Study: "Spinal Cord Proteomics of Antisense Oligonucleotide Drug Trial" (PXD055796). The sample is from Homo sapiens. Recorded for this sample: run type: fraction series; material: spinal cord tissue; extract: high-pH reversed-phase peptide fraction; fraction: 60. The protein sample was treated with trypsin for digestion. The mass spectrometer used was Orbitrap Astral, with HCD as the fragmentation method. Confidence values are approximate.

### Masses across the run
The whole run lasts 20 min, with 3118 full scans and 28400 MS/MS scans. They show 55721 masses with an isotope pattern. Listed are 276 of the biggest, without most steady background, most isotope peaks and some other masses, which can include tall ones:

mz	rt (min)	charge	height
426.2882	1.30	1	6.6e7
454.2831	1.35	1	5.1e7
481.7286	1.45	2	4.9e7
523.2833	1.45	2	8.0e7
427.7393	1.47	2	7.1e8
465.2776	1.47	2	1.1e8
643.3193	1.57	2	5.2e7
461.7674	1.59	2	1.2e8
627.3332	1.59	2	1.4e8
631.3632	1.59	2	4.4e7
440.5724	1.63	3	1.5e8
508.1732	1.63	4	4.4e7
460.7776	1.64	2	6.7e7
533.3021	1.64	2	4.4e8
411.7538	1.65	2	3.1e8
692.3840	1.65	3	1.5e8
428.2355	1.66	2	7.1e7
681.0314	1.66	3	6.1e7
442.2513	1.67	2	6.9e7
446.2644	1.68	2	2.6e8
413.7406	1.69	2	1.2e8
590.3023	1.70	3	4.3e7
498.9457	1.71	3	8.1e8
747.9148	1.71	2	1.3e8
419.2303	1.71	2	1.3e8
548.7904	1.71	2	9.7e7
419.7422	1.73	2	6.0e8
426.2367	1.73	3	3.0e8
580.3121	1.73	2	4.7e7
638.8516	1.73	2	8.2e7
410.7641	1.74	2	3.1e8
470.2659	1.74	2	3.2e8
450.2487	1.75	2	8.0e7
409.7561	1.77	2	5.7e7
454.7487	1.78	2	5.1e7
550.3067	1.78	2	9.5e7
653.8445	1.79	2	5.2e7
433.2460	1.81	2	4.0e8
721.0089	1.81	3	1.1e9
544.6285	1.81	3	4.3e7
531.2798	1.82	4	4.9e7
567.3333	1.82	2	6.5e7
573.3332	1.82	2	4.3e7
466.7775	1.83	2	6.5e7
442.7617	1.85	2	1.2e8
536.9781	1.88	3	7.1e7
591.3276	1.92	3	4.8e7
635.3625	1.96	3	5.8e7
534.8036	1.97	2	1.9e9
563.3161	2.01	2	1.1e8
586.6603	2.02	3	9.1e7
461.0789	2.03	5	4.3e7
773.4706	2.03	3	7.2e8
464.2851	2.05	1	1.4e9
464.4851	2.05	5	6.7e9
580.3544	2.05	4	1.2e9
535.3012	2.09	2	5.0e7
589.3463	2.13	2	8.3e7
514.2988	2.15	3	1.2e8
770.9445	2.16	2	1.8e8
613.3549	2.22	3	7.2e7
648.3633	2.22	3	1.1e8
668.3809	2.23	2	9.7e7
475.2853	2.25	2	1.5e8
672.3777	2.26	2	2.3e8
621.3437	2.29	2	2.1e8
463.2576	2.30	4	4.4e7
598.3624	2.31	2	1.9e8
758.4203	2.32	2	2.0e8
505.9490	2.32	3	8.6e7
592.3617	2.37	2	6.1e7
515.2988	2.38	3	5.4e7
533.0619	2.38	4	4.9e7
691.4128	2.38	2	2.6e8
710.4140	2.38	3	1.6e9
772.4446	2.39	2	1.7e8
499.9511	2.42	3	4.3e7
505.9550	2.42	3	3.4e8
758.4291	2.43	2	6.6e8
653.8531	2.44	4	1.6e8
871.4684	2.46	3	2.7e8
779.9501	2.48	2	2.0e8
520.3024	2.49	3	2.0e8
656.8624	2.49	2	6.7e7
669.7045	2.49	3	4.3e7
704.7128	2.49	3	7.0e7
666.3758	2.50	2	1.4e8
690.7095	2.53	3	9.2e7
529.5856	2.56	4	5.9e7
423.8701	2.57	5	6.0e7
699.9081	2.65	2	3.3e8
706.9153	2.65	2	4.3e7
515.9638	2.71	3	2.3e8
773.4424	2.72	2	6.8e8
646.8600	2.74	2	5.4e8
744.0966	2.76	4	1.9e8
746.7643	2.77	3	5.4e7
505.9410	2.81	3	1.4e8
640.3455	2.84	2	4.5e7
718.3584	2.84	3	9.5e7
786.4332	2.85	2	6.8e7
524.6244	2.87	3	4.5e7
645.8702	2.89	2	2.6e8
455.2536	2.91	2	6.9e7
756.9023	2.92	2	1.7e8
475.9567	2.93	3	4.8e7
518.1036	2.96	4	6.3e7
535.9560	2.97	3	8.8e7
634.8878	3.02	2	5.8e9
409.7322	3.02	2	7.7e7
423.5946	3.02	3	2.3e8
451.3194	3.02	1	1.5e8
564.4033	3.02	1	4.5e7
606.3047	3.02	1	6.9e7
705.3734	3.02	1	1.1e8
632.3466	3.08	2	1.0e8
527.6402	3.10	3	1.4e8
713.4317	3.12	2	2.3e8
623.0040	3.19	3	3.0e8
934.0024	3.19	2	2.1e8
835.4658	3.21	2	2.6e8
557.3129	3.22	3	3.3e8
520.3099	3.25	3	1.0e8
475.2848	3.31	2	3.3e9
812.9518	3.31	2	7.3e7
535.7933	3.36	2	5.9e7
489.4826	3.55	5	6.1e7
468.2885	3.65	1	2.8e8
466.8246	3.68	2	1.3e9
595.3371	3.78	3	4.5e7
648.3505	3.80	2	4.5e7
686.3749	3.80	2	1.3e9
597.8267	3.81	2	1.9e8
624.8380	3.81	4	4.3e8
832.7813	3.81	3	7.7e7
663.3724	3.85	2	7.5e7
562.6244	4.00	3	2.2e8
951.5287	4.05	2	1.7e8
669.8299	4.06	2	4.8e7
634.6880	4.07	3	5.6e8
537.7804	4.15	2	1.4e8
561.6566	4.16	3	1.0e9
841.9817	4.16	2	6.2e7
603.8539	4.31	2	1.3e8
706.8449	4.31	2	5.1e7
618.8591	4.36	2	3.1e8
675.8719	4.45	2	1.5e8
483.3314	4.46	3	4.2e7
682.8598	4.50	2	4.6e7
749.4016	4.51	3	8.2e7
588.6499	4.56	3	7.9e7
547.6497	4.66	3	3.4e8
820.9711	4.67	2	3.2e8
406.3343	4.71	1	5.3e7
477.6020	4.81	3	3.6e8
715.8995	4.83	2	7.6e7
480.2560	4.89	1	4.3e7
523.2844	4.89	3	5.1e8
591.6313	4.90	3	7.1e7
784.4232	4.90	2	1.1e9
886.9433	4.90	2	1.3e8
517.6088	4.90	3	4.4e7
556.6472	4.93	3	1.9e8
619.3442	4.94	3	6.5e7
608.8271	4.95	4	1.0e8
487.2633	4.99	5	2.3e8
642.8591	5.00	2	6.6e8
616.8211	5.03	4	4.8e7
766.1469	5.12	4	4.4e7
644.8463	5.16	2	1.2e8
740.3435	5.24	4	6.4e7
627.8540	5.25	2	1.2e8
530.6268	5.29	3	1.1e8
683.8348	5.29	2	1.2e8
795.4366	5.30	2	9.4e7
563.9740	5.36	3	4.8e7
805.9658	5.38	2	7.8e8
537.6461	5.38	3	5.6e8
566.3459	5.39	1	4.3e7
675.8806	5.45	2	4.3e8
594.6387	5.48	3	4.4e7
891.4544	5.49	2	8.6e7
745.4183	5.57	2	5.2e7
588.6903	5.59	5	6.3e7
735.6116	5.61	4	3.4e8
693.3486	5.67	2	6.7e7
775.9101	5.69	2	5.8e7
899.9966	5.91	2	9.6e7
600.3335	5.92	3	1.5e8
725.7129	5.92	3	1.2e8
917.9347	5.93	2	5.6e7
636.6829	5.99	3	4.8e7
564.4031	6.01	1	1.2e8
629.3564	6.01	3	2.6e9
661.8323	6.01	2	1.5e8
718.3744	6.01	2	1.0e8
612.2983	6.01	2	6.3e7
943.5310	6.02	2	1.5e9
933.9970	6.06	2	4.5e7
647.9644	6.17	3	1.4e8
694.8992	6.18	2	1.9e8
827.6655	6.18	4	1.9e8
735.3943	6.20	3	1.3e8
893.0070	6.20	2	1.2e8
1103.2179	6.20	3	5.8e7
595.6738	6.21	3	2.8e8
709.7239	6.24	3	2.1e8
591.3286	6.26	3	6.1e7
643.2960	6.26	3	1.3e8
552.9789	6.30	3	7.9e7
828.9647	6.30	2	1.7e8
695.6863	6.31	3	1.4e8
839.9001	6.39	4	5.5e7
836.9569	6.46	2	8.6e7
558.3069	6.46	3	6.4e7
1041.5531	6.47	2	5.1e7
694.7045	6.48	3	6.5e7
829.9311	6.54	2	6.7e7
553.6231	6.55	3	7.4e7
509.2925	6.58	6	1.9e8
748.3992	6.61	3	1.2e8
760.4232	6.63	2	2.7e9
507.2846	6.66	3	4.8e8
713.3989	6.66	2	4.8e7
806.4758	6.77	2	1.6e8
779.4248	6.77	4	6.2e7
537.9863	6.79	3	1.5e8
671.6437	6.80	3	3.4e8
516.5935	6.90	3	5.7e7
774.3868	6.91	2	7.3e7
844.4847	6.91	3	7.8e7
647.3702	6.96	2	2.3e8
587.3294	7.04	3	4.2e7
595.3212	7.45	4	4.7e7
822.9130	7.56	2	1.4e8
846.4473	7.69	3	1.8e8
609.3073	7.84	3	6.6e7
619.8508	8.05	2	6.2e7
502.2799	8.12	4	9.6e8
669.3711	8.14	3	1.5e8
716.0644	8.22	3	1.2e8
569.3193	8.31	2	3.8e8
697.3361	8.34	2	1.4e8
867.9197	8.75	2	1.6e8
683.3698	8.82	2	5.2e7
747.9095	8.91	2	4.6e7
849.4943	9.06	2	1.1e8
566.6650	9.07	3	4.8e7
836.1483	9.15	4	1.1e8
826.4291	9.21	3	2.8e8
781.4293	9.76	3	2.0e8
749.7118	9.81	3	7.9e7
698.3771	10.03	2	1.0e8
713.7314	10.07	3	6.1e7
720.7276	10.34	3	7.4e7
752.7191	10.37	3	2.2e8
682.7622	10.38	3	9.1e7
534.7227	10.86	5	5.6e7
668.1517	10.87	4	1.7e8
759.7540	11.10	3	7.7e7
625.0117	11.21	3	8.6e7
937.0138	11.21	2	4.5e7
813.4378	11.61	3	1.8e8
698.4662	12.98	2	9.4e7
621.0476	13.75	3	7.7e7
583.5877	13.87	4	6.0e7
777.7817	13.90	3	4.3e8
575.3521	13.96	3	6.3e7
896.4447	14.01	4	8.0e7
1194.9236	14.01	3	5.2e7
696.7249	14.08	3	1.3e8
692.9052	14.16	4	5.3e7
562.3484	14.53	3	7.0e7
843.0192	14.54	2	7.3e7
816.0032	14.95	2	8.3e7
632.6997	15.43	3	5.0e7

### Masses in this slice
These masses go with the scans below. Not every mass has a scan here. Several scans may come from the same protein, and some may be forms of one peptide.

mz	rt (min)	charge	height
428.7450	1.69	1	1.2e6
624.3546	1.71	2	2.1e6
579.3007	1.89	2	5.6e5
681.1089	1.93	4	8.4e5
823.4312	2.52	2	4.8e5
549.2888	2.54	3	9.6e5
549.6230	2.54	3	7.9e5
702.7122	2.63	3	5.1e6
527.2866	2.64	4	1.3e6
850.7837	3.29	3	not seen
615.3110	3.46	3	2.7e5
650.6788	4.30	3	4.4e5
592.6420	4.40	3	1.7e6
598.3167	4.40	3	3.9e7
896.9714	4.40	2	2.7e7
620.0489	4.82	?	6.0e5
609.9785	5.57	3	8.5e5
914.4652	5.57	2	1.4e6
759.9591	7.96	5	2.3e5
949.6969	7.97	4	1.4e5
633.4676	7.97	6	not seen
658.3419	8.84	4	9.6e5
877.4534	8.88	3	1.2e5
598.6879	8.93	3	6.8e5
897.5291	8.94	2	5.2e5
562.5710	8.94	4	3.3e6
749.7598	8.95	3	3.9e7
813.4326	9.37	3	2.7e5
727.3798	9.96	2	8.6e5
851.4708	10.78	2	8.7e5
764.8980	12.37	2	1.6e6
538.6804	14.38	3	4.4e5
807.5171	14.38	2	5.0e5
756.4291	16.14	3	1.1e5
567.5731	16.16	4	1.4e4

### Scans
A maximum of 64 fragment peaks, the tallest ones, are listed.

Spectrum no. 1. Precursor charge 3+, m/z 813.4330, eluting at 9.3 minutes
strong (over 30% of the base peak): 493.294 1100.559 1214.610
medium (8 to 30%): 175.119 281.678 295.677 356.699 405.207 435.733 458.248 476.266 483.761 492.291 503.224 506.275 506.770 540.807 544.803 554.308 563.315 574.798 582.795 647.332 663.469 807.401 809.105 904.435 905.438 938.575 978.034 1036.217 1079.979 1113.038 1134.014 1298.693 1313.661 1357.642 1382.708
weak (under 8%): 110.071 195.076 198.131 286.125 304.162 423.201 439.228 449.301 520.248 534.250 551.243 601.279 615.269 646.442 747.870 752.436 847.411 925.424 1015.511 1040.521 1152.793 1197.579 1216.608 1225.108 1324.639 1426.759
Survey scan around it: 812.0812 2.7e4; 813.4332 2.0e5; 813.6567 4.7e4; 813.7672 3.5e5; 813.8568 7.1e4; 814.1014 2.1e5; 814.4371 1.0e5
Top candidate: [+304.2071]-STPPPNNLVNPVQELETER
P(correct): 99%
Fragment ions:
| m/z | ion |
|---|---|
| 175.119 | y1 |
| 304.162 | y2 |
| 405.207 | y3 |
| 423.201 | PPNN internal |
| 439.228 | PNNL internal |
| 493.294 | b2 |
| 520.248 | PPPNN internal |
| 534.250 | y4 |
| 647.332 | y5 |
| 904.435 | y7 |
| 1015.511 | y18-NH3++ |
| 1100.559 | y9 |
| 1197.579 | y10-NH3 |
| 1214.610 | y10 |
| 1313.661 | y11 |
| 1426.759 | y12 |

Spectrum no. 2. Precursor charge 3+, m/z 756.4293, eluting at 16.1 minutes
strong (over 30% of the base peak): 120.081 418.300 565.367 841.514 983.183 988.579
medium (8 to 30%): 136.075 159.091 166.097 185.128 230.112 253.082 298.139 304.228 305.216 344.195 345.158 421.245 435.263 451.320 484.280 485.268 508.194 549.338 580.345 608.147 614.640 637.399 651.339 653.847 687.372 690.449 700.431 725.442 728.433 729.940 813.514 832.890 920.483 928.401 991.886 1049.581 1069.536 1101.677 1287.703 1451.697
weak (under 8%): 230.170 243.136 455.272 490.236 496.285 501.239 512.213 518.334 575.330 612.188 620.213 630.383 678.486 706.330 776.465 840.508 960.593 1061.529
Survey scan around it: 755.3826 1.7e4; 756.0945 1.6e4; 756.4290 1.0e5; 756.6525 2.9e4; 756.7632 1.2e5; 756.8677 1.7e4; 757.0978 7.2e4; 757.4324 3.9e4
Top candidate: [+304.2071]-IFYLFLTQEGNWK[+304.2071]
P(correct): 99%
Fragment ions:
| m/z | ion |
|---|---|
| 120.081 | Imm-F |
| 136.075 | Imm-Y |
| 159.091 | Imm-W |
| 230.112 | TQ internal |
| 305.216 | intact tag |
| 418.300 | b1 |
| 451.320 | y1 |
| 565.367 | b2 |
| 637.399 | y2 |
| 700.431 | a3 |
| 728.433 | b3 |
| 813.514 | a4 |
| 841.514 | b4 |
| 920.483 | y5-NH3 |
| 960.593 | a5 |
| 988.579 | b5 |
| 1101.677 | b6 |

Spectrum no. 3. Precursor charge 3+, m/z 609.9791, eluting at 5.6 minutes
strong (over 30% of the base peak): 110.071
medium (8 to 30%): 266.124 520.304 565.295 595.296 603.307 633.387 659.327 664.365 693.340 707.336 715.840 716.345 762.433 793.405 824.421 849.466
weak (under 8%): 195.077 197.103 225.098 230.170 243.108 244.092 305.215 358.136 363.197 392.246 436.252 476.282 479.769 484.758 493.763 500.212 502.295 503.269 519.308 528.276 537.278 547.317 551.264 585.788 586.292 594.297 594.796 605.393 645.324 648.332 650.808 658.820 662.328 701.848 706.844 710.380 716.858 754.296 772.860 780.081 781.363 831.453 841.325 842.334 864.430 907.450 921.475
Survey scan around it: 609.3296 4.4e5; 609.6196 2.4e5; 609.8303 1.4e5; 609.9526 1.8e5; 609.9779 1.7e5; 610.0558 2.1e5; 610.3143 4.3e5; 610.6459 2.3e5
Top candidate: [+304.2071]-MEVENPNYALTSR
P(correct): 99%
Fragment ions:
| m/z | ion |
|---|---|
| 305.215 | intact tag |
| 363.197 | y3 |
| 436.252 | b1 |
| 476.282 | y4 |
| 547.317 | y5 |
| 565.295 | b2 |
| 664.365 | b3 |
| 710.380 | y6 |
| 793.405 | b4 |
| 824.421 | y7 |
| 907.450 | b5 |
| 921.475 | y8 |

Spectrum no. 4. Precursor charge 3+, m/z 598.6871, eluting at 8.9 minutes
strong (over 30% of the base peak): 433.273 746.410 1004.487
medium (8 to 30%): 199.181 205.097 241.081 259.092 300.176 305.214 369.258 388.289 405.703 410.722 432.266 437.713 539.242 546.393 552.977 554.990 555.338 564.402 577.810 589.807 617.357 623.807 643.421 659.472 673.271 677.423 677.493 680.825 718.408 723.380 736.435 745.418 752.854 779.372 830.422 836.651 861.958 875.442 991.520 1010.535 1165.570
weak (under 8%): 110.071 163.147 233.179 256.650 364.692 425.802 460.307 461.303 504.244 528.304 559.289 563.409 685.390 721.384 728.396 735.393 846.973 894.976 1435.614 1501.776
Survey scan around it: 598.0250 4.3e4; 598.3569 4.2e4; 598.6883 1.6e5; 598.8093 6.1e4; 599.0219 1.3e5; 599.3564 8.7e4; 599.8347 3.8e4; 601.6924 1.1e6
Top candidate: [+304.2071]-QPSEEEIIK[+304.2071]L
P(correct): 99%
Fragment ions:
| m/z | ion |
|---|---|
| 305.214 | intact tag |
| 433.273 | b1 |
| 460.307 | y5++ |
| 546.393 | y2-H2O |
| 564.402 | y2 |
| 617.357 | b3 |
| 659.472 | y3-H2O |
| 677.493 | y3 |
| 718.408 | a4 |
| 728.396 | b4-H2O |
| 746.410 | b4 |
| 875.442 | b5 |
| 1004.487 | b6 |

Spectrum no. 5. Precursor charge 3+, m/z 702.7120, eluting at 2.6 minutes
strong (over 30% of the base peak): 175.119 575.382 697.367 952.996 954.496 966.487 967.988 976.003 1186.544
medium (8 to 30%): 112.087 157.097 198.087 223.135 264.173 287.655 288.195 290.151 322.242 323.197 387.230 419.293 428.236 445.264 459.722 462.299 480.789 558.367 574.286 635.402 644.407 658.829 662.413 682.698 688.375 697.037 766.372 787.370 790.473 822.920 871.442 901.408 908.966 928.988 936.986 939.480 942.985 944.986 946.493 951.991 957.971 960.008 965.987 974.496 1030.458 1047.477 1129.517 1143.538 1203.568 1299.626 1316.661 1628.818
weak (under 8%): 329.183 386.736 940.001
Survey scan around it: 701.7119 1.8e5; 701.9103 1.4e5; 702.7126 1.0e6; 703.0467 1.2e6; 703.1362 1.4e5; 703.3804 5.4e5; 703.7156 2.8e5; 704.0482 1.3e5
Top candidate: [+304.2071]-R[+0.9840]LSQIGVENTEENRR
P(correct): 90%
Fragment ions:
| m/z | ion |
|---|---|
| 112.087 | Imm-R-NH3 |
| 157.097 | GV internal |
| 175.119 | y1 |
| 223.135 | y3++ |
| 287.655 | y4++ |
| 288.195 | b2++ |
| 323.197 | b3-NH3++ |
| 329.183 | LSQ internal |
| 386.736 | b4-H2O++ |
| 387.230 | b4-NH3++ |
| 428.236 | y3-NH3 |
| 445.264 | y3 |
| 459.722 | y7++ |
| 462.299 | b1 |
| 480.789 | b6++ |
| 575.382 | b2 |
| 644.407 | b3-H2O |
| 658.829 | y11++ |
| 662.413 | b3 |
| 697.037 | parent-NH3+++ |
| 697.367 | parent-NH3+++ M+1 |
| 766.372 | y13++ |
| 787.370 | y6-NH3 |
| 790.473 | b4 |
| 822.920 | y14++ |
| 901.408 | y7-NH3 |
| 1030.458 | y8-NH3 |
| 1047.477 | y8 |
| 1129.517 | y9-NH3 |
| 1186.544 | y10-NH3 |
| 1203.568 | y10 |
| 1299.626 | y11-NH3 |
| 1316.661 | y11 |

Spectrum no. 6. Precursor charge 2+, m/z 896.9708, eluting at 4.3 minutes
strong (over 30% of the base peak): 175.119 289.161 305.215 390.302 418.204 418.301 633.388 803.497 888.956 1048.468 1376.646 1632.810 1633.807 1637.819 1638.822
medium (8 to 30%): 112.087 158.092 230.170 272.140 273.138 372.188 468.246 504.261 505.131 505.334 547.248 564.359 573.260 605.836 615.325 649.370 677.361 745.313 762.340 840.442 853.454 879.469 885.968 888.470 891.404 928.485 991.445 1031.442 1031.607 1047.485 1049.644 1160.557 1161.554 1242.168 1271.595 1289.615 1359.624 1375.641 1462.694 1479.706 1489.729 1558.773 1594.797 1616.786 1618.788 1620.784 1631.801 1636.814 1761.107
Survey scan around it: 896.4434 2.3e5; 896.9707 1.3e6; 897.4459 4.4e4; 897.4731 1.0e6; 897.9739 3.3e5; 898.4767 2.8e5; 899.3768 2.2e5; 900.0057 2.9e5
Top candidate: [+304.2071]-LSQIGVENTEENR
P(correct): 99%
Fragment ions:
| m/z | ion |
|---|---|
| 112.087 | Imm-R-NH3 |
| 158.092 | y1-NH3 |
| 175.119 | y1 |
| 272.140 | y2-NH3 |
| 289.161 | y2 |
| 305.215 | intact tag |
| 390.302 | a1 |
| 418.204 | y3 |
| 418.301 | b1 |
| 505.334 | b2 |
| 547.248 | y4 |
| 633.388 | b3 |
| 745.313 | y6-NH3 |
| 762.340 | y6 |
| 803.497 | b5 |
| 888.470 | parent-NH3++ |
| 1031.607 | b7 |
| 1047.485 | y9 |
| 1160.557 | y10 |
| 1271.595 | y11-NH3 |
| 1375.641 | y12 |

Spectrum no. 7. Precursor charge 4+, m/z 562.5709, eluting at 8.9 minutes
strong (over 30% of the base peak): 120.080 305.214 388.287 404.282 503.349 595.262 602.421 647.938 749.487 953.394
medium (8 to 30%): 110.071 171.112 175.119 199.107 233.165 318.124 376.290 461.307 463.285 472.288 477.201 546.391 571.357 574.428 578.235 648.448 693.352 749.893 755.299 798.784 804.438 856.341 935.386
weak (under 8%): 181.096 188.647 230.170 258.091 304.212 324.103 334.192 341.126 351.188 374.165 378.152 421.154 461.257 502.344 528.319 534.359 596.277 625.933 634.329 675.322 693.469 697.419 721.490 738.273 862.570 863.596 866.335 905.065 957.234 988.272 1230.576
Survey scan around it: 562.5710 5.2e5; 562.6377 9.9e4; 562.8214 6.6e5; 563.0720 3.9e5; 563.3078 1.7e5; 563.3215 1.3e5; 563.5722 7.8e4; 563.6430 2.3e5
Top candidate: [+304.2071]-VVVFIK[+304.2071]PTC[+57.0215]PYC[+57.0215]R
P(correct): 99%
Fragment ions:
| m/z | ion |
|---|---|
| 120.080 | Imm-F |
| 171.112 | PT-CO internal |
| 175.119 | y1 |
| 181.096 | PT-H2O internal |
| 199.107 | PT internal |
| 258.091 | C[+57.0215]P internal |
| 305.214 | intact tag |
| 318.124 | y2-NH3 |
| 324.103 | YC[+57.0215] internal |
| 376.290 | a1 |
| 378.152 | y5++ |
| 404.282 | b1 |
| 421.154 | C[+57.0215]PY internal |
| 477.201 | y7++ |
| 503.349 | b2 |
| 546.391 | IK[+304.2071] internal |
| 574.428 | a3 |
| 578.235 | y4-NH3 |
| 595.262 | y4 |
| 602.421 | b3 |
| 647.938 | b6++ |
| 693.352 | y8++ |
| 721.490 | a4 |
| 738.273 | y5-NH3 |
| 749.487 | b4 |
| 749.893 | y9++ |
| 755.299 | y5 |
| 856.341 | y6 |
| 862.570 | b5 |
| 935.386 | y7-H2O |
| 953.394 | y7 |

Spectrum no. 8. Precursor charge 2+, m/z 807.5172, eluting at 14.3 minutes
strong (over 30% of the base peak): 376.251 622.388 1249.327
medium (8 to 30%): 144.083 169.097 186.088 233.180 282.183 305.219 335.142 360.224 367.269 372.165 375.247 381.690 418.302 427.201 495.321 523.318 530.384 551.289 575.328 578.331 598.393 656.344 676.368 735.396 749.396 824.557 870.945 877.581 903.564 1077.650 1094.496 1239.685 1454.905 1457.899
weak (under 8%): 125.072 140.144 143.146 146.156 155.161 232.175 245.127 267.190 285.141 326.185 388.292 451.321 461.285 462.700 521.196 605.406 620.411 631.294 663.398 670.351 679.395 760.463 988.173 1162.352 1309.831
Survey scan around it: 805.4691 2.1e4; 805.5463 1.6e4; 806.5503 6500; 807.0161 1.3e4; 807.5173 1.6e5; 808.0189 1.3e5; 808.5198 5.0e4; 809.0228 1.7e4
Top candidate: [+304.2071]-AFVPAILFK[+304.2071]
P(correct): 99%
Fragment ions:
| m/z | ion |
|---|---|
| 282.183 | PAI internal |
| 376.251 | b1 |
| 451.321 | y1 |
| 495.321 | a2 |
| 523.318 | b2 |
| 598.393 | y2 |
| 622.388 | b3 |
| 824.557 | y4 |
| 903.564 | b6 |

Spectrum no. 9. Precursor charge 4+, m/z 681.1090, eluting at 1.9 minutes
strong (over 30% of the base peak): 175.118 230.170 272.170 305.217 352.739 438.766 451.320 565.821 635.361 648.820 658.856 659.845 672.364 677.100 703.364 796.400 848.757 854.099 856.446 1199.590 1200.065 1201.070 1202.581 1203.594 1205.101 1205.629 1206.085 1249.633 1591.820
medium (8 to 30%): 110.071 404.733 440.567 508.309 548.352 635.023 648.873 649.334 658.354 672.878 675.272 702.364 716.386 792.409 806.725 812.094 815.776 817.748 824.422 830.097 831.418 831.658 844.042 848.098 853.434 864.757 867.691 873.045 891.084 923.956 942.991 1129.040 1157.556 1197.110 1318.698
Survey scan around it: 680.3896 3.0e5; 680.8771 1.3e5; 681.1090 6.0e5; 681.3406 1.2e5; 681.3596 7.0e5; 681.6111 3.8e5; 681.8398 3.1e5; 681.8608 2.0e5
Top candidate: [+304.2071]-YK[+304.2071]DDADSPTEDGDK[+304.2071]PR
P(correct): 99%
Fragment ions:
| m/z | ion |
|---|---|
| 175.118 | y1 |
| 272.170 | y2 |
| 305.217 | intact tag |
| 352.739 | y3++ |
| 438.766 | y5++ |
| 508.309 | b3++ |
| 565.821 | b4++ |
| 658.856 | b6++ |
| 659.845 | y9++ |
| 702.364 | b7++ |
| 703.364 | y10++ |
| 792.409 | b9-H2O++ |
| 796.400 | y12++ |
| 1318.698 | y9 |
| 1591.820 | y12 |

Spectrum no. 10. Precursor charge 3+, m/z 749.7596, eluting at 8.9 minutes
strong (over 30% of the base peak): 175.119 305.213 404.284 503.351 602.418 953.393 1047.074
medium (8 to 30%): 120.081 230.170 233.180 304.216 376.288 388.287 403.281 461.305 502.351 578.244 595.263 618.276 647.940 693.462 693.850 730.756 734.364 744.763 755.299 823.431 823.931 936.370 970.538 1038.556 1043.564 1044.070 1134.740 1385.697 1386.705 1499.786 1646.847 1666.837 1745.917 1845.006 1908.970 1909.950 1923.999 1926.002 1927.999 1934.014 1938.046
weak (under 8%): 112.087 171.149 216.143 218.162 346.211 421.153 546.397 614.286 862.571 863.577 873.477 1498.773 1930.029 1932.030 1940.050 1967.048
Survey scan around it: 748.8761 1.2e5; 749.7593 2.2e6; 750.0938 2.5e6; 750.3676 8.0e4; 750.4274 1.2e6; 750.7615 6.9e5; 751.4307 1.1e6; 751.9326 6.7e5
The same neutral mass as scan 7, at another charge and at about the same time. Recurring here: that scan's b2, b3, b5, b6++, y1, y4, y5 and y7.
Top candidate: [+304.2071]-VVVFIK[+304.2071]PTC[+57.0215]PYC[+57.0215]R
P(correct): 99%
Fragment ions:
| m/z | ion |
|---|---|
| 112.087 | Imm-R-NH3 |
| 120.081 | Imm-F |
| 175.119 | y1 |
| 305.213 | intact tag |
| 346.211 | VVF internal |
| 376.288 | a1 |
| 404.284 | b1 |
| 421.153 | C[+57.0215]PY internal |
| 503.351 | b2 |
| 578.244 | y4-NH3 |
| 595.263 | y4 |
| 602.418 | b3 |
| 647.940 | b6++ |
| 693.462 | FIK[+304.2071] internal |
| 755.299 | y5 |
| 823.431 | y10++ |
| 823.931 | y10++ M+1 |
| 862.571 | b5 |
| 863.577 | b5 M+1 |
| 936.370 | y7-NH3 |
| 953.393 | y7 |
| 1385.697 | y8 |
| 1498.773 | y9 |

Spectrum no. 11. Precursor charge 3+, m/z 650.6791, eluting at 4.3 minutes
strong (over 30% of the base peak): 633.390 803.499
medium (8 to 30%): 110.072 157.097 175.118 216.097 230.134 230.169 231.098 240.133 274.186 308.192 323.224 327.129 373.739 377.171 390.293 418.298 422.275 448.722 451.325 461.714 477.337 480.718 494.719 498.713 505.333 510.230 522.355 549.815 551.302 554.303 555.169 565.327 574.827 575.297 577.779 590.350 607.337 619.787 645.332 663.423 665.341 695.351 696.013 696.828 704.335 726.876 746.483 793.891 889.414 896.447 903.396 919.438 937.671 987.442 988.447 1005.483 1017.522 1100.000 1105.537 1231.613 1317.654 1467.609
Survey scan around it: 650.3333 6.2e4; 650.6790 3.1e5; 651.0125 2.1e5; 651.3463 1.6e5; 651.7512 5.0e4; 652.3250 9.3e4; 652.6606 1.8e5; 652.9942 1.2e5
Against scan 6, this peptide measures about 157.09 Da heavier. Shared peaks include that scan's b1, b2, b3, b5 and y1. Shifted by that mass: that scan's y3 to 575.297 (y4 here), y4 to 704.335 (y5 here), y6 to 919.438 (y7 here), y10 to 1317.654 (y11 here).
Top candidate: [+304.2071]-LSQIGVENTEENR[+0.9840]R
P(correct): 90%
Competing matches: [+304.2071]-LSQIGVENTEEN[+0.9840]RR (5%)
Fragment ions, assuming the first:
| m/z | ion |
|---|---|
| 175.118 | y1 |
| 418.298 | b1 |
| 477.337 | a2 |
| 505.333 | b2 |
| 575.297 | y4 |
| 633.390 | b3 |
| 704.335 | y5 |
| 746.483 | b4 |
| 803.499 | b5 |
| 919.438 | y7 |
| 1317.654 | y11 |

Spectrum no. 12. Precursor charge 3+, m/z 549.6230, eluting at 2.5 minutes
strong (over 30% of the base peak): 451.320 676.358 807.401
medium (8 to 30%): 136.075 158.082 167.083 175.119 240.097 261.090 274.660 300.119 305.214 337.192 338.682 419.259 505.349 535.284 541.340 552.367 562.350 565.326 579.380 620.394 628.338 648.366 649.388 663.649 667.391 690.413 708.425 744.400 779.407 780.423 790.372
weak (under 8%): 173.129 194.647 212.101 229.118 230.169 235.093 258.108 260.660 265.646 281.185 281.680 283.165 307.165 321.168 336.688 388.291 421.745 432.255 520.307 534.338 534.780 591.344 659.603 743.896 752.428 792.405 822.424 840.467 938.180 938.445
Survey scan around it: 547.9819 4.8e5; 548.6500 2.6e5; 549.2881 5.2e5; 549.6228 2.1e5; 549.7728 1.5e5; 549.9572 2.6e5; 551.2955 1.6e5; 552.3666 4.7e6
Top candidate: [+304.2071]-NEQMMEQK[+304.2071] as its M+1 isotope
P(correct): 99%
Fragment ions:
| m/z | ion |
|---|---|
| 240.097 | EQ-H2O internal |
| 258.108 | EQ internal |
| 261.090 | ME internal |
| 281.680 | y2-NH3++ |
| 305.214 | intact tag |
| 419.259 | b1 |
| 451.320 | y1 |
| 520.307 | a2 |
| 562.350 | y2-NH3 |
| 579.380 | y2 |
| 648.366 | a3 |
| 676.358 | b3 |
| 690.413 | y3-H2O |
| 708.425 | y3 |
| 779.407 | a4 |
| 790.372 | b4-NH3 |
| 807.401 | b4 |
| 822.424 | y4-NH3 |
| 938.445 | b5 |

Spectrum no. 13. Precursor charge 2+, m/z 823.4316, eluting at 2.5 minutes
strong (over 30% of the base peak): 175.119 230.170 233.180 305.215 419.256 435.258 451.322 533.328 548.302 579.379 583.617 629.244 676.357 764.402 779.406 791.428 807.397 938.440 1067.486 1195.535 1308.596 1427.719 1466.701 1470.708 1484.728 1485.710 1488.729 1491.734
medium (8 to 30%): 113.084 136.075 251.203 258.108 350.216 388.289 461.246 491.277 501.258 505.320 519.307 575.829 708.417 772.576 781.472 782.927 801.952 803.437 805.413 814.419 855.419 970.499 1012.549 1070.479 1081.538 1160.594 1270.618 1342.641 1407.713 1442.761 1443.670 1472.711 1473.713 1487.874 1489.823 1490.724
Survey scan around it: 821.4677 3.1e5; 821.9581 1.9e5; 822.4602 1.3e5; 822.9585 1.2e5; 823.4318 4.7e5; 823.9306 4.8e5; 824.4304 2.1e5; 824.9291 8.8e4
Top candidate: [+304.2071]-NEQMMEQK[+304.2071]
P(correct): 99%
Fragment ions:
| m/z | ion |
|---|---|
| 305.215 | intact tag |
| 419.256 | b1 |
| 451.322 | y1 |
| 548.302 | b2 |
| 579.379 | y2 |
| 676.357 | b3 |
| 708.417 | y3 |
| 779.406 | a4 |
| 807.397 | b4 |
| 814.419 | parent-H2O++ |
| 938.440 | b5 |
| 970.499 | y5 |
| 1067.486 | b6 |
| 1081.538 | y6-NH3 |
| 1195.535 | b7 |

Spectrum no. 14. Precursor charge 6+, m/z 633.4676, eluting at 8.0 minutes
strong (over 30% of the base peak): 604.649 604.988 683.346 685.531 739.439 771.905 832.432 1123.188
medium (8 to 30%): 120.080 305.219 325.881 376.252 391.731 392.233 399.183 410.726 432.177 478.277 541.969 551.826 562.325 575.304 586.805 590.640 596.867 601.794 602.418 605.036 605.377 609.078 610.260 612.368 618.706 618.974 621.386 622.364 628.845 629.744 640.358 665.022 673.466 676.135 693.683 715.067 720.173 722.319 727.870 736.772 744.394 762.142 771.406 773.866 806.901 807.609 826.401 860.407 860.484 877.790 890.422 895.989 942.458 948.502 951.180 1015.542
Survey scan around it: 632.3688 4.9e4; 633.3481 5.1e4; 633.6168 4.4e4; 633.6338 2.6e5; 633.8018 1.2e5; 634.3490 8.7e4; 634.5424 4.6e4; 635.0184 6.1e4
Top candidate: [+304.2071]-ALLAC[+57.0215]EADVNVQDDDGSTALMC[+57.0215]AC[+57.0215]EHGHK[+304.2071]
P(correct): 60%
Fragment ions:
| m/z | ion |
|---|---|
| 376.252 | b1 |
| 391.731 | y4++ |
| 602.418 | b3 |
| 673.466 | b4 |
| 773.866 | y10++ |
| 1015.542 | b7-H2O |

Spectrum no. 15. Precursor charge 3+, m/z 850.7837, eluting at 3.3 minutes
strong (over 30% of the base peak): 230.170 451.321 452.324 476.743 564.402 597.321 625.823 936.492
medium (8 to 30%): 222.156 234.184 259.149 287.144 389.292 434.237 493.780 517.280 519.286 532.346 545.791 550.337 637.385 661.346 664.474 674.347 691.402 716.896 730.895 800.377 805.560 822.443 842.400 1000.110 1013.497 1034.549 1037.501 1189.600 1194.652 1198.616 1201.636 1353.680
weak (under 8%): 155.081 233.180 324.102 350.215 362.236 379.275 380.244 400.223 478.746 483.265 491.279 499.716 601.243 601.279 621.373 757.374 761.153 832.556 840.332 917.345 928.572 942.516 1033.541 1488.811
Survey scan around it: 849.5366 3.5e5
Top candidate: [+304.2071]-GEP[+15.9949]GPHGIQGPIGPP[+15.9949]GEEGK[+304.2071]
P(correct): 75%
Fragment ions:
| m/z | ion |
|---|---|
| 362.236 | b1 |
| 451.321 | y1 |
| 476.743 | b7++ |
| 491.279 | b2 |
| 517.280 | y7++ |
| 545.791 | y8++ |
| 597.321 | b9++ |
| 625.823 | b10++ |
| 637.385 | y3 |
| 661.346 | b4 |
| 674.347 | b11++ |
| 730.895 | b12++ |
| 936.492 | y6 |
| 1013.497 | b18-NH3++ |
| 1033.541 | y7 |

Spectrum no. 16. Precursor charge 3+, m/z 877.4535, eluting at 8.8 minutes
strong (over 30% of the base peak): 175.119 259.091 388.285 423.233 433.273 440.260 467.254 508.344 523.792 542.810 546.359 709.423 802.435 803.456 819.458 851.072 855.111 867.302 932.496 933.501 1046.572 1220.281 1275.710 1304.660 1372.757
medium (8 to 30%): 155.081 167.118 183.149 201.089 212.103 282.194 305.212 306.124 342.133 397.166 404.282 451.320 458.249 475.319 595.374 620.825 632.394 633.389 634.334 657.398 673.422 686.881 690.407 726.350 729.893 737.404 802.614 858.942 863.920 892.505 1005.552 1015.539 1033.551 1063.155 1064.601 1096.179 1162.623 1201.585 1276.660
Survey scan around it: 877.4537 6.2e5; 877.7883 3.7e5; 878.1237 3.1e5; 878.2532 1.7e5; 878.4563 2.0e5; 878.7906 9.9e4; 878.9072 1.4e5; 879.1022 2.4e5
Top candidate: [+304.2071]-VAGTGEGGLEEM[+15.9949]VEELNSGK[+304.2071]
P(correct): 99%
Fragment ions:
| m/z | ion |
|---|---|
| 305.212 | intact tag |
| 404.282 | b1 |
| 451.320 | y1 |
| 475.319 | b2 |
| 508.344 | y2 |
| 595.374 | y3 |
| 633.389 | b4 |
| 690.407 | b5 |
| 709.423 | y4 |
| 819.458 | b6 |
| 933.501 | b8 |
| 1046.572 | b9 |
| 1162.623 | y8-NH3 |
| 1304.660 | b11 |

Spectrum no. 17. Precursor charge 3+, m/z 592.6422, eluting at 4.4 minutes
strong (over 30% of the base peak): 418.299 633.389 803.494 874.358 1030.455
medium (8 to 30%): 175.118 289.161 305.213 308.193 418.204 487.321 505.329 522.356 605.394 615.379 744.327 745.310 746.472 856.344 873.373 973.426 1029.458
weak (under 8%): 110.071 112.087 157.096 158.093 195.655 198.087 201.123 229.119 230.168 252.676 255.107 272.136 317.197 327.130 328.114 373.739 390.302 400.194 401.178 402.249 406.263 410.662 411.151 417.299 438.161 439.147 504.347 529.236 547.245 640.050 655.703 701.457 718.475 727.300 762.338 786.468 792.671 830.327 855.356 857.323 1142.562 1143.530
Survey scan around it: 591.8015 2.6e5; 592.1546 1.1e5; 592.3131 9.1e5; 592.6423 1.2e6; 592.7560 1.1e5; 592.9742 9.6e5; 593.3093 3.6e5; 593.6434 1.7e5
Against scan 6, the neutral mass is about 17.02 Da lighter. The peaks in common include that scan's b1, b2, b3, b5, y1, y2, y3 and y4. Shifted by that mass: scan 6's y6 to 745.310, y9 to 1030.455, y10 to 1143.530.
Top candidate: [+304.2071]-LSQIGVEN[-17.0265]TEENR
P(correct): 70%
Fragment ions:
| m/z | ion |
|---|---|
| 112.087 | Imm-R-NH3 |
| 157.096 | GV internal |
| 158.093 | y1-NH3 |
| 175.118 | y1 |
| 201.123 | VE-CO internal |
| 229.119 | VE internal |
| 272.136 | y2-NH3 |
| 289.161 | y2 |
| 305.213 | intact tag |
| 328.114 | EN[-17.0265]T internal |
| 390.302 | a1 |
| 400.194 | y3-H2O |
| 401.178 | y3-NH3 |
| 418.204 | y3 |
| 418.299 | b1 |
| 487.321 | b2-H2O |
| 505.329 | b2 |
| 529.236 | y4-H2O |
| 547.245 | y4 |
| 605.394 | a3 |
| 615.379 | b3-H2O |
| 633.389 | b3 |
| 718.475 | a4 |
| 727.300 | y6-H2O |
| 745.310 | y6 |
| 746.472 | b4 |
| 786.468 | b5-NH3 |
| 803.494 | b5 |
| 856.344 | y7-H2O |
| 857.323 | y7-NH3 |
| 874.358 | y7 |
| 973.426 | y8 |
| 1030.455 | y9 |
| 1143.530 | y10 |

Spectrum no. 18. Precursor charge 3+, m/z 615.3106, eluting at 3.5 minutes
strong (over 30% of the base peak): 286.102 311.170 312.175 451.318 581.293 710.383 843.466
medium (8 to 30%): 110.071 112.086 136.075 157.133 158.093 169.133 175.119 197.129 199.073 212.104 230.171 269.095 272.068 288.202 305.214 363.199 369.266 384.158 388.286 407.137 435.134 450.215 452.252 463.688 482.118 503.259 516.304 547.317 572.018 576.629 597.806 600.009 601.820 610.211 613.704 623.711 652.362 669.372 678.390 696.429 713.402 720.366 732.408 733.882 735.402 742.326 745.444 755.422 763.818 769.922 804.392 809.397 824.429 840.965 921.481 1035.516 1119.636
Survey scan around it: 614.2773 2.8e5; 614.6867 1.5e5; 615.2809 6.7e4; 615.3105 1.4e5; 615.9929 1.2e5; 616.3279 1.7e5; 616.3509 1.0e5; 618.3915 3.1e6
Relative to scan 3, this peptide measures about 15.99 Da heavier. Shared peaks include scan 3's y3, y5, y6, y7 and y8. Moved by the same mass: that scan's b1 to 452.252, b2 to 581.293, b4 to 809.397.
Top candidate: [+304.2071]-M[+15.9949]EVENPNYALTSR
P(correct): 99%
Fragment ions:
| m/z | ion |
|---|---|
| 112.086 | Imm-R-NH3 |
| 136.075 | Imm-Y |
| 158.093 | y1-NH3 |
| 175.119 | y1 |
| 305.214 | intact tag |
| 363.199 | y3 |
| 452.252 | b1 |
| 547.317 | y5 |
| 581.293 | b2 |
| 652.362 | a3 |
| 710.383 | y6 |
| 809.397 | b4 |
| 824.429 | y7 |
| 921.481 | y8 |
| 1035.516 | y9 |

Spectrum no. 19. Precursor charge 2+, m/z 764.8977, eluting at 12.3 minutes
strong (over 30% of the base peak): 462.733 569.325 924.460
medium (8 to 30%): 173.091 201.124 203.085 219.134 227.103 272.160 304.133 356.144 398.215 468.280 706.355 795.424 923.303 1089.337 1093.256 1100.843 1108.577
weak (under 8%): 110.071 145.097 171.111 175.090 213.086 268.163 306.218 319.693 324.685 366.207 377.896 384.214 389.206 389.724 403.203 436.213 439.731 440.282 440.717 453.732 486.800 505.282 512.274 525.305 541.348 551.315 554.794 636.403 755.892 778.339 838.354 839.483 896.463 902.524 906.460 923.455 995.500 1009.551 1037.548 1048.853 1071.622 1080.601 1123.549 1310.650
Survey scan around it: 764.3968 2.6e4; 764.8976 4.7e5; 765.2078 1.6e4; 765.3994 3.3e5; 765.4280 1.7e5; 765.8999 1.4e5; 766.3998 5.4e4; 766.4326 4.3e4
Top candidate: [+304.2071]-YTPEEIAMATV
P(correct): 99%
Fragment ions:
| m/z | ion |
|---|---|
| 145.097 | AT-CO internal |
| 173.091 | AT internal |
| 175.090 | AM-CO internal |
| 201.124 | y2-H2O |
| 203.085 | AM internal |
| 219.134 | y2 |
| 227.103 | PE internal |
| 272.160 | y3-H2O |
| 304.133 | MAT internal |
| 356.144 | PEE internal |
| 403.203 | y4-H2O |
| 440.282 | a1 |
| 468.280 | b1 |
| 551.315 | b2-H2O |
| 569.325 | b2 |
| 755.892 | parent-H2O++ |
| 795.424 | b4 |
| 896.463 | a5 |
| 906.460 | b5-H2O |
| 924.460 | b5 |
| 1009.551 | a6 |
| 1037.548 | b6 |
| 1108.577 | b7 |
| 1310.650 | b9 |

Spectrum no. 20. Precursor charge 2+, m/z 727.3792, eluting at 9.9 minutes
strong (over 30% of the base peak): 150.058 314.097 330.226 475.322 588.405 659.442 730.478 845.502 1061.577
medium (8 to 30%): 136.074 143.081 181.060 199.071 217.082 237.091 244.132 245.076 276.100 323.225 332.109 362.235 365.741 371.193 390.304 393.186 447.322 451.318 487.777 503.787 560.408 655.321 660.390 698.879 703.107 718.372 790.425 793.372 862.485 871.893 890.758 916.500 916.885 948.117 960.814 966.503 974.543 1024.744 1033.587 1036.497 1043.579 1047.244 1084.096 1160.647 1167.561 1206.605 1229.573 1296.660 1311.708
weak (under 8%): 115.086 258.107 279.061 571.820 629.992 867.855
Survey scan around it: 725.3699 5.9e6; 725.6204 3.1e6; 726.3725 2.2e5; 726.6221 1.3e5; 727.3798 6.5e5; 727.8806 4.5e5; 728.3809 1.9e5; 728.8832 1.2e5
Top candidate: [+304.2071]-GILAADESVGSM
P(correct): 99%
Fragment ions:
| m/z | ion |
|---|---|
| 115.086 | AA-CO internal |
| 143.081 | AA internal |
| 150.058 | y1 |
| 199.071 | ES-H2O internal |
| 217.082 | ES internal |
| 237.091 | y2 |
| 245.076 | DE internal |
| 258.107 | AAD internal |
| 276.100 | y3-H2O |
| 314.097 | DES-H2O internal |
| 332.109 | DES internal |
| 362.235 | b1 |
| 371.193 | LAAD internal |
| 447.322 | a2 |
| 475.322 | b2 |
| 560.408 | a3 |
| 588.405 | b3 |
| 659.442 | b4 |
| 718.372 | parent-H2O++ |
| 730.478 | b5 |
| 845.502 | b6 |
| 974.543 | b7 |
| 1033.587 | a8 |
| 1043.579 | b8-H2O |
| 1061.577 | b8 |
| 1160.647 | b9 |

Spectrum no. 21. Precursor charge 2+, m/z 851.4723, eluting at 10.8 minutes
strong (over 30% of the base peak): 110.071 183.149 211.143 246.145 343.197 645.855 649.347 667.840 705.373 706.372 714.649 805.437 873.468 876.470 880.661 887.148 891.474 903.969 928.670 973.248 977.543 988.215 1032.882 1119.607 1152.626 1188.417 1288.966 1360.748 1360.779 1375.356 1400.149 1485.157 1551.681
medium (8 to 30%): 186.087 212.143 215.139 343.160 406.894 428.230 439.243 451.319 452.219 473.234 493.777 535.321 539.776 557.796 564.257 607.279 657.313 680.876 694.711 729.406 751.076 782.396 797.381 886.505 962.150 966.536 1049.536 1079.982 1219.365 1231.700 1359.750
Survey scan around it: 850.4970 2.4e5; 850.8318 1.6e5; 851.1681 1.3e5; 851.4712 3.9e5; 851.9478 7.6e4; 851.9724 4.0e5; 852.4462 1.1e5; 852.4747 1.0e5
Top candidate: [+304.2071]-TQDGVALEIQPLN
P(correct): 99%
Fragment ions:
| m/z | ion |
|---|---|
| 246.145 | y2 |
| 343.197 | y3 |
| 649.347 | b3 |
| 706.372 | b4 |
| 805.437 | b5 |
| 876.470 | b6 |
| 1231.700 | b9 |
| 1359.750 | b10 |
| 1360.748 | b10 M+1 |

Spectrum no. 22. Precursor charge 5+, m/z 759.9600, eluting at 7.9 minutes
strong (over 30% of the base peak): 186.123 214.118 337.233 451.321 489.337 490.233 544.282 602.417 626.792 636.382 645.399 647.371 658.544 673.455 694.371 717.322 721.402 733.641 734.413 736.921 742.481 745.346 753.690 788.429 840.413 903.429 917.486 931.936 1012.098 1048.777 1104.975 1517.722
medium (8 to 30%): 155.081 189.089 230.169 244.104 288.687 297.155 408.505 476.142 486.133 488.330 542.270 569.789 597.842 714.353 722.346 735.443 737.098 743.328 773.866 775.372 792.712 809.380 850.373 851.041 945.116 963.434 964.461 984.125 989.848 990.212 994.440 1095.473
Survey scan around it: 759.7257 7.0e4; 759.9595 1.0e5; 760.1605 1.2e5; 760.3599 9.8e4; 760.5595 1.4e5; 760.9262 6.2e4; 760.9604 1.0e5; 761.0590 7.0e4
Top candidate: [+304.2071]-ALLAC[+57.0215]EADVNVQDDDGSTALMC[+57.0215]AC[+57.0215]EHGHK[+304.2071]
P(correct): 90%
Fragment ions:
| m/z | ion |
|---|---|
| 451.321 | y1 |
| 476.142 | C[+57.0215]EAD internal |
| 489.337 | b2 |
| 602.417 | b3 |
| 645.399 | y3 |
| 673.455 | b4 |
| 717.322 | y9++ |
| 773.866 | y10++ |
| 809.380 | y11++ |
| 850.373 | y20+++ |
| 903.429 | y13++ |
| 931.936 | y14++ |
| 1095.473 | y17-H2O++ |

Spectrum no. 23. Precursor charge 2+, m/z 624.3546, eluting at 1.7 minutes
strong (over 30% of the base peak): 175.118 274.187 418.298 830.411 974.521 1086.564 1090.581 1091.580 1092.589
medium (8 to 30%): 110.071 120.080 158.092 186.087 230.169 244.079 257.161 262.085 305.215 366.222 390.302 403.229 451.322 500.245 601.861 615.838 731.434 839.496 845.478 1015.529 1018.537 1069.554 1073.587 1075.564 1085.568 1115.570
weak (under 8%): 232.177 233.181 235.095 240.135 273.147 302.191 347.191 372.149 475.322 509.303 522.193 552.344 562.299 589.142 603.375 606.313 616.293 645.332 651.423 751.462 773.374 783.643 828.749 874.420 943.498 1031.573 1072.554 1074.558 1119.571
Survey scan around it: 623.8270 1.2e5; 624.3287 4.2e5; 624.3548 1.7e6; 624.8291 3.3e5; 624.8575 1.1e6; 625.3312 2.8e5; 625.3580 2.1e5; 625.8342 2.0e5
Top candidate: [+304.2071]-IGQQNEVR
P(correct): 99%
Fragment ions:
| m/z | ion |
|---|---|
| 158.092 | y1-NH3 |
| 175.118 | y1 |
| 257.161 | y2-NH3 |
| 274.187 | y2 |
| 305.215 | intact tag |
| 372.149 | QNE internal |
| 390.302 | a1 |
| 403.229 | y3 |
| 418.298 | b1 |
| 475.322 | b2 |
| 500.245 | y4-NH3 |
| 603.375 | b3 |
| 615.838 | parent-NH3++ |
| 645.332 | y5 |
| 731.434 | b4 |
| 830.411 | y7 |
| 845.478 | b5 |
| 974.521 | b6 |
| 1073.587 | b7 |

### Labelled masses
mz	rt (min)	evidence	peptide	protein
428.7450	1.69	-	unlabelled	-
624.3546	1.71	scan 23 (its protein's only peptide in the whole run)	[+304.2071]-IGQQNEVR	SMARCA2 (or a close relative) (rests on one peptide)
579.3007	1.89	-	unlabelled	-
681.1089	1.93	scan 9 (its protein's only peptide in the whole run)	[+304.2071]-YK[+304.2071]DDADSPTEDGDK[+304.2071]PR	MGRN1 (rests on one peptide)
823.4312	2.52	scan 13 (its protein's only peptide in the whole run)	[+304.2071]-NEQMMEQK[+304.2071]	GBP1 (rests on one peptide)
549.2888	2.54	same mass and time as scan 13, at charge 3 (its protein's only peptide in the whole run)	[+304.2071]-NEQMMEQK[+304.2071]	GBP1 (rests on one peptide)
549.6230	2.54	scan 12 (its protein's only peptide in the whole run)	[+304.2071]-NEQMMEQK[+304.2071] as its M+1 isotope	GBP1 (rests on one peptide)
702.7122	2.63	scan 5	[+304.2071]-R[+0.9840]LSQIGVENTEENRR	ALDOC
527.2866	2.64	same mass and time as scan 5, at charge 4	[+304.2071]-R[+0.9840]LSQIGVENTEENRR	ALDOC
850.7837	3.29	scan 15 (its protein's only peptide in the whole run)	[+304.2071]-GEP[+15.9949]GPHGIQGPIGPP[+15.9949]GEEGK[+304.2071] (uncertain)	COL5A2, if the peptide is right (rests on one peptide)
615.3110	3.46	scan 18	[+304.2071]-M[+15.9949]EVENPNYALTSR	ITPRID2
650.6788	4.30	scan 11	[+304.2071]-LSQIGVENTEENR[+0.9840]R (site uncertain)	ALDOC
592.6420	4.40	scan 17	[+304.2071]-LSQIGVEN[-17.0265]TEENR (uncertain)	ALDOC, if the peptide is right
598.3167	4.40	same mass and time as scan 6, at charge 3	[+304.2071]-LSQIGVENTEENR	ALDOC
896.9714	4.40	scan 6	[+304.2071]-LSQIGVENTEENR	ALDOC
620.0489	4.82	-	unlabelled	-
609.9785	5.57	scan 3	[+304.2071]-MEVENPNYALTSR	ITPRID2
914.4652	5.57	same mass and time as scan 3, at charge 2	[+304.2071]-MEVENPNYALTSR	ITPRID2
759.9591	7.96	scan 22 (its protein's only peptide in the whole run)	[+304.2071]-ALLAC[+57.0215]EADVNVQDDDGSTALMC[+57.0215]AC[+57.0215]EHGHK[+304.2071]	KANK2 (rests on one peptide)
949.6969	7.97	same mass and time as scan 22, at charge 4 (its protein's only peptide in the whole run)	[+304.2071]-ALLAC[+57.0215]EADVNVQDDDGSTALMC[+57.0215]AC[+57.0215]EHGHK[+304.2071]	KANK2 (rests on one peptide)
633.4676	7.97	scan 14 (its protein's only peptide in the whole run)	[+304.2071]-ALLAC[+57.0215]EADVNVQDDDGSTALMC[+57.0215]AC[+57.0215]EHGHK[+304.2071] (uncertain)	KANK2, if the peptide is right (rests on one peptide)
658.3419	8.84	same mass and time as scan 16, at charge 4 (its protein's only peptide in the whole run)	[+304.2071]-VAGTGEGGLEEM[+15.9949]VEELNSGK[+304.2071]	DBNL (rests on one peptide)
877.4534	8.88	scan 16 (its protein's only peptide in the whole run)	[+304.2071]-VAGTGEGGLEEM[+15.9949]VEELNSGK[+304.2071]	DBNL (rests on one peptide)
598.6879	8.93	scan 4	[+304.2071]-QPSEEEIIK[+304.2071]L	PEA15
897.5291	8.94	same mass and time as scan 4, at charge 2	[+304.2071]-QPSEEEIIK[+304.2071]L	PEA15
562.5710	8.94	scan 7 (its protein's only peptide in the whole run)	[+304.2071]-VVVFIK[+304.2071]PTC[+57.0215]PYC[+57.0215]R	GLRX (rests on one peptide)
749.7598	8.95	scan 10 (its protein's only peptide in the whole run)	[+304.2071]-VVVFIK[+304.2071]PTC[+57.0215]PYC[+57.0215]R	GLRX (rests on one peptide)
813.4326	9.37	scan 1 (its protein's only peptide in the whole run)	[+304.2071]-STPPPNNLVNPVQELETER	EHBP1 (rests on one peptide)
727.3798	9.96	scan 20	[+304.2071]-GILAADESVGSM	ALDOC
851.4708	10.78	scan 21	[+304.2071]-TQDGVALEIQPLN	ATP2B4
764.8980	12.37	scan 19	[+304.2071]-YTPEEIAMATV	ALDOC
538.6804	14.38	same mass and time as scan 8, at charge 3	[+304.2071]-AFVPAILFK[+304.2071]	UPF2
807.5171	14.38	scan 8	[+304.2071]-AFVPAILFK[+304.2071]	UPF2
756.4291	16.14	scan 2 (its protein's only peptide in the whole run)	[+304.2071]-IFYLFLTQEGNWK[+304.2071]	SNX4 (rests on one peptide)
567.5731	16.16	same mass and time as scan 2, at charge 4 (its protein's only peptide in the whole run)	[+304.2071]-IFYLFLTQEGNWK[+304.2071]	SNX4 (rests on one peptide)

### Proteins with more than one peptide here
- Scans 5, 6, 11, 19 and 20: 5 peptides of Fructose-bisphosphate aldolase C (ALDOC, P09972). These scans cover residues 29-40, 43-57 and 244-254 of its 364 residues. Scan 17 may belong here too.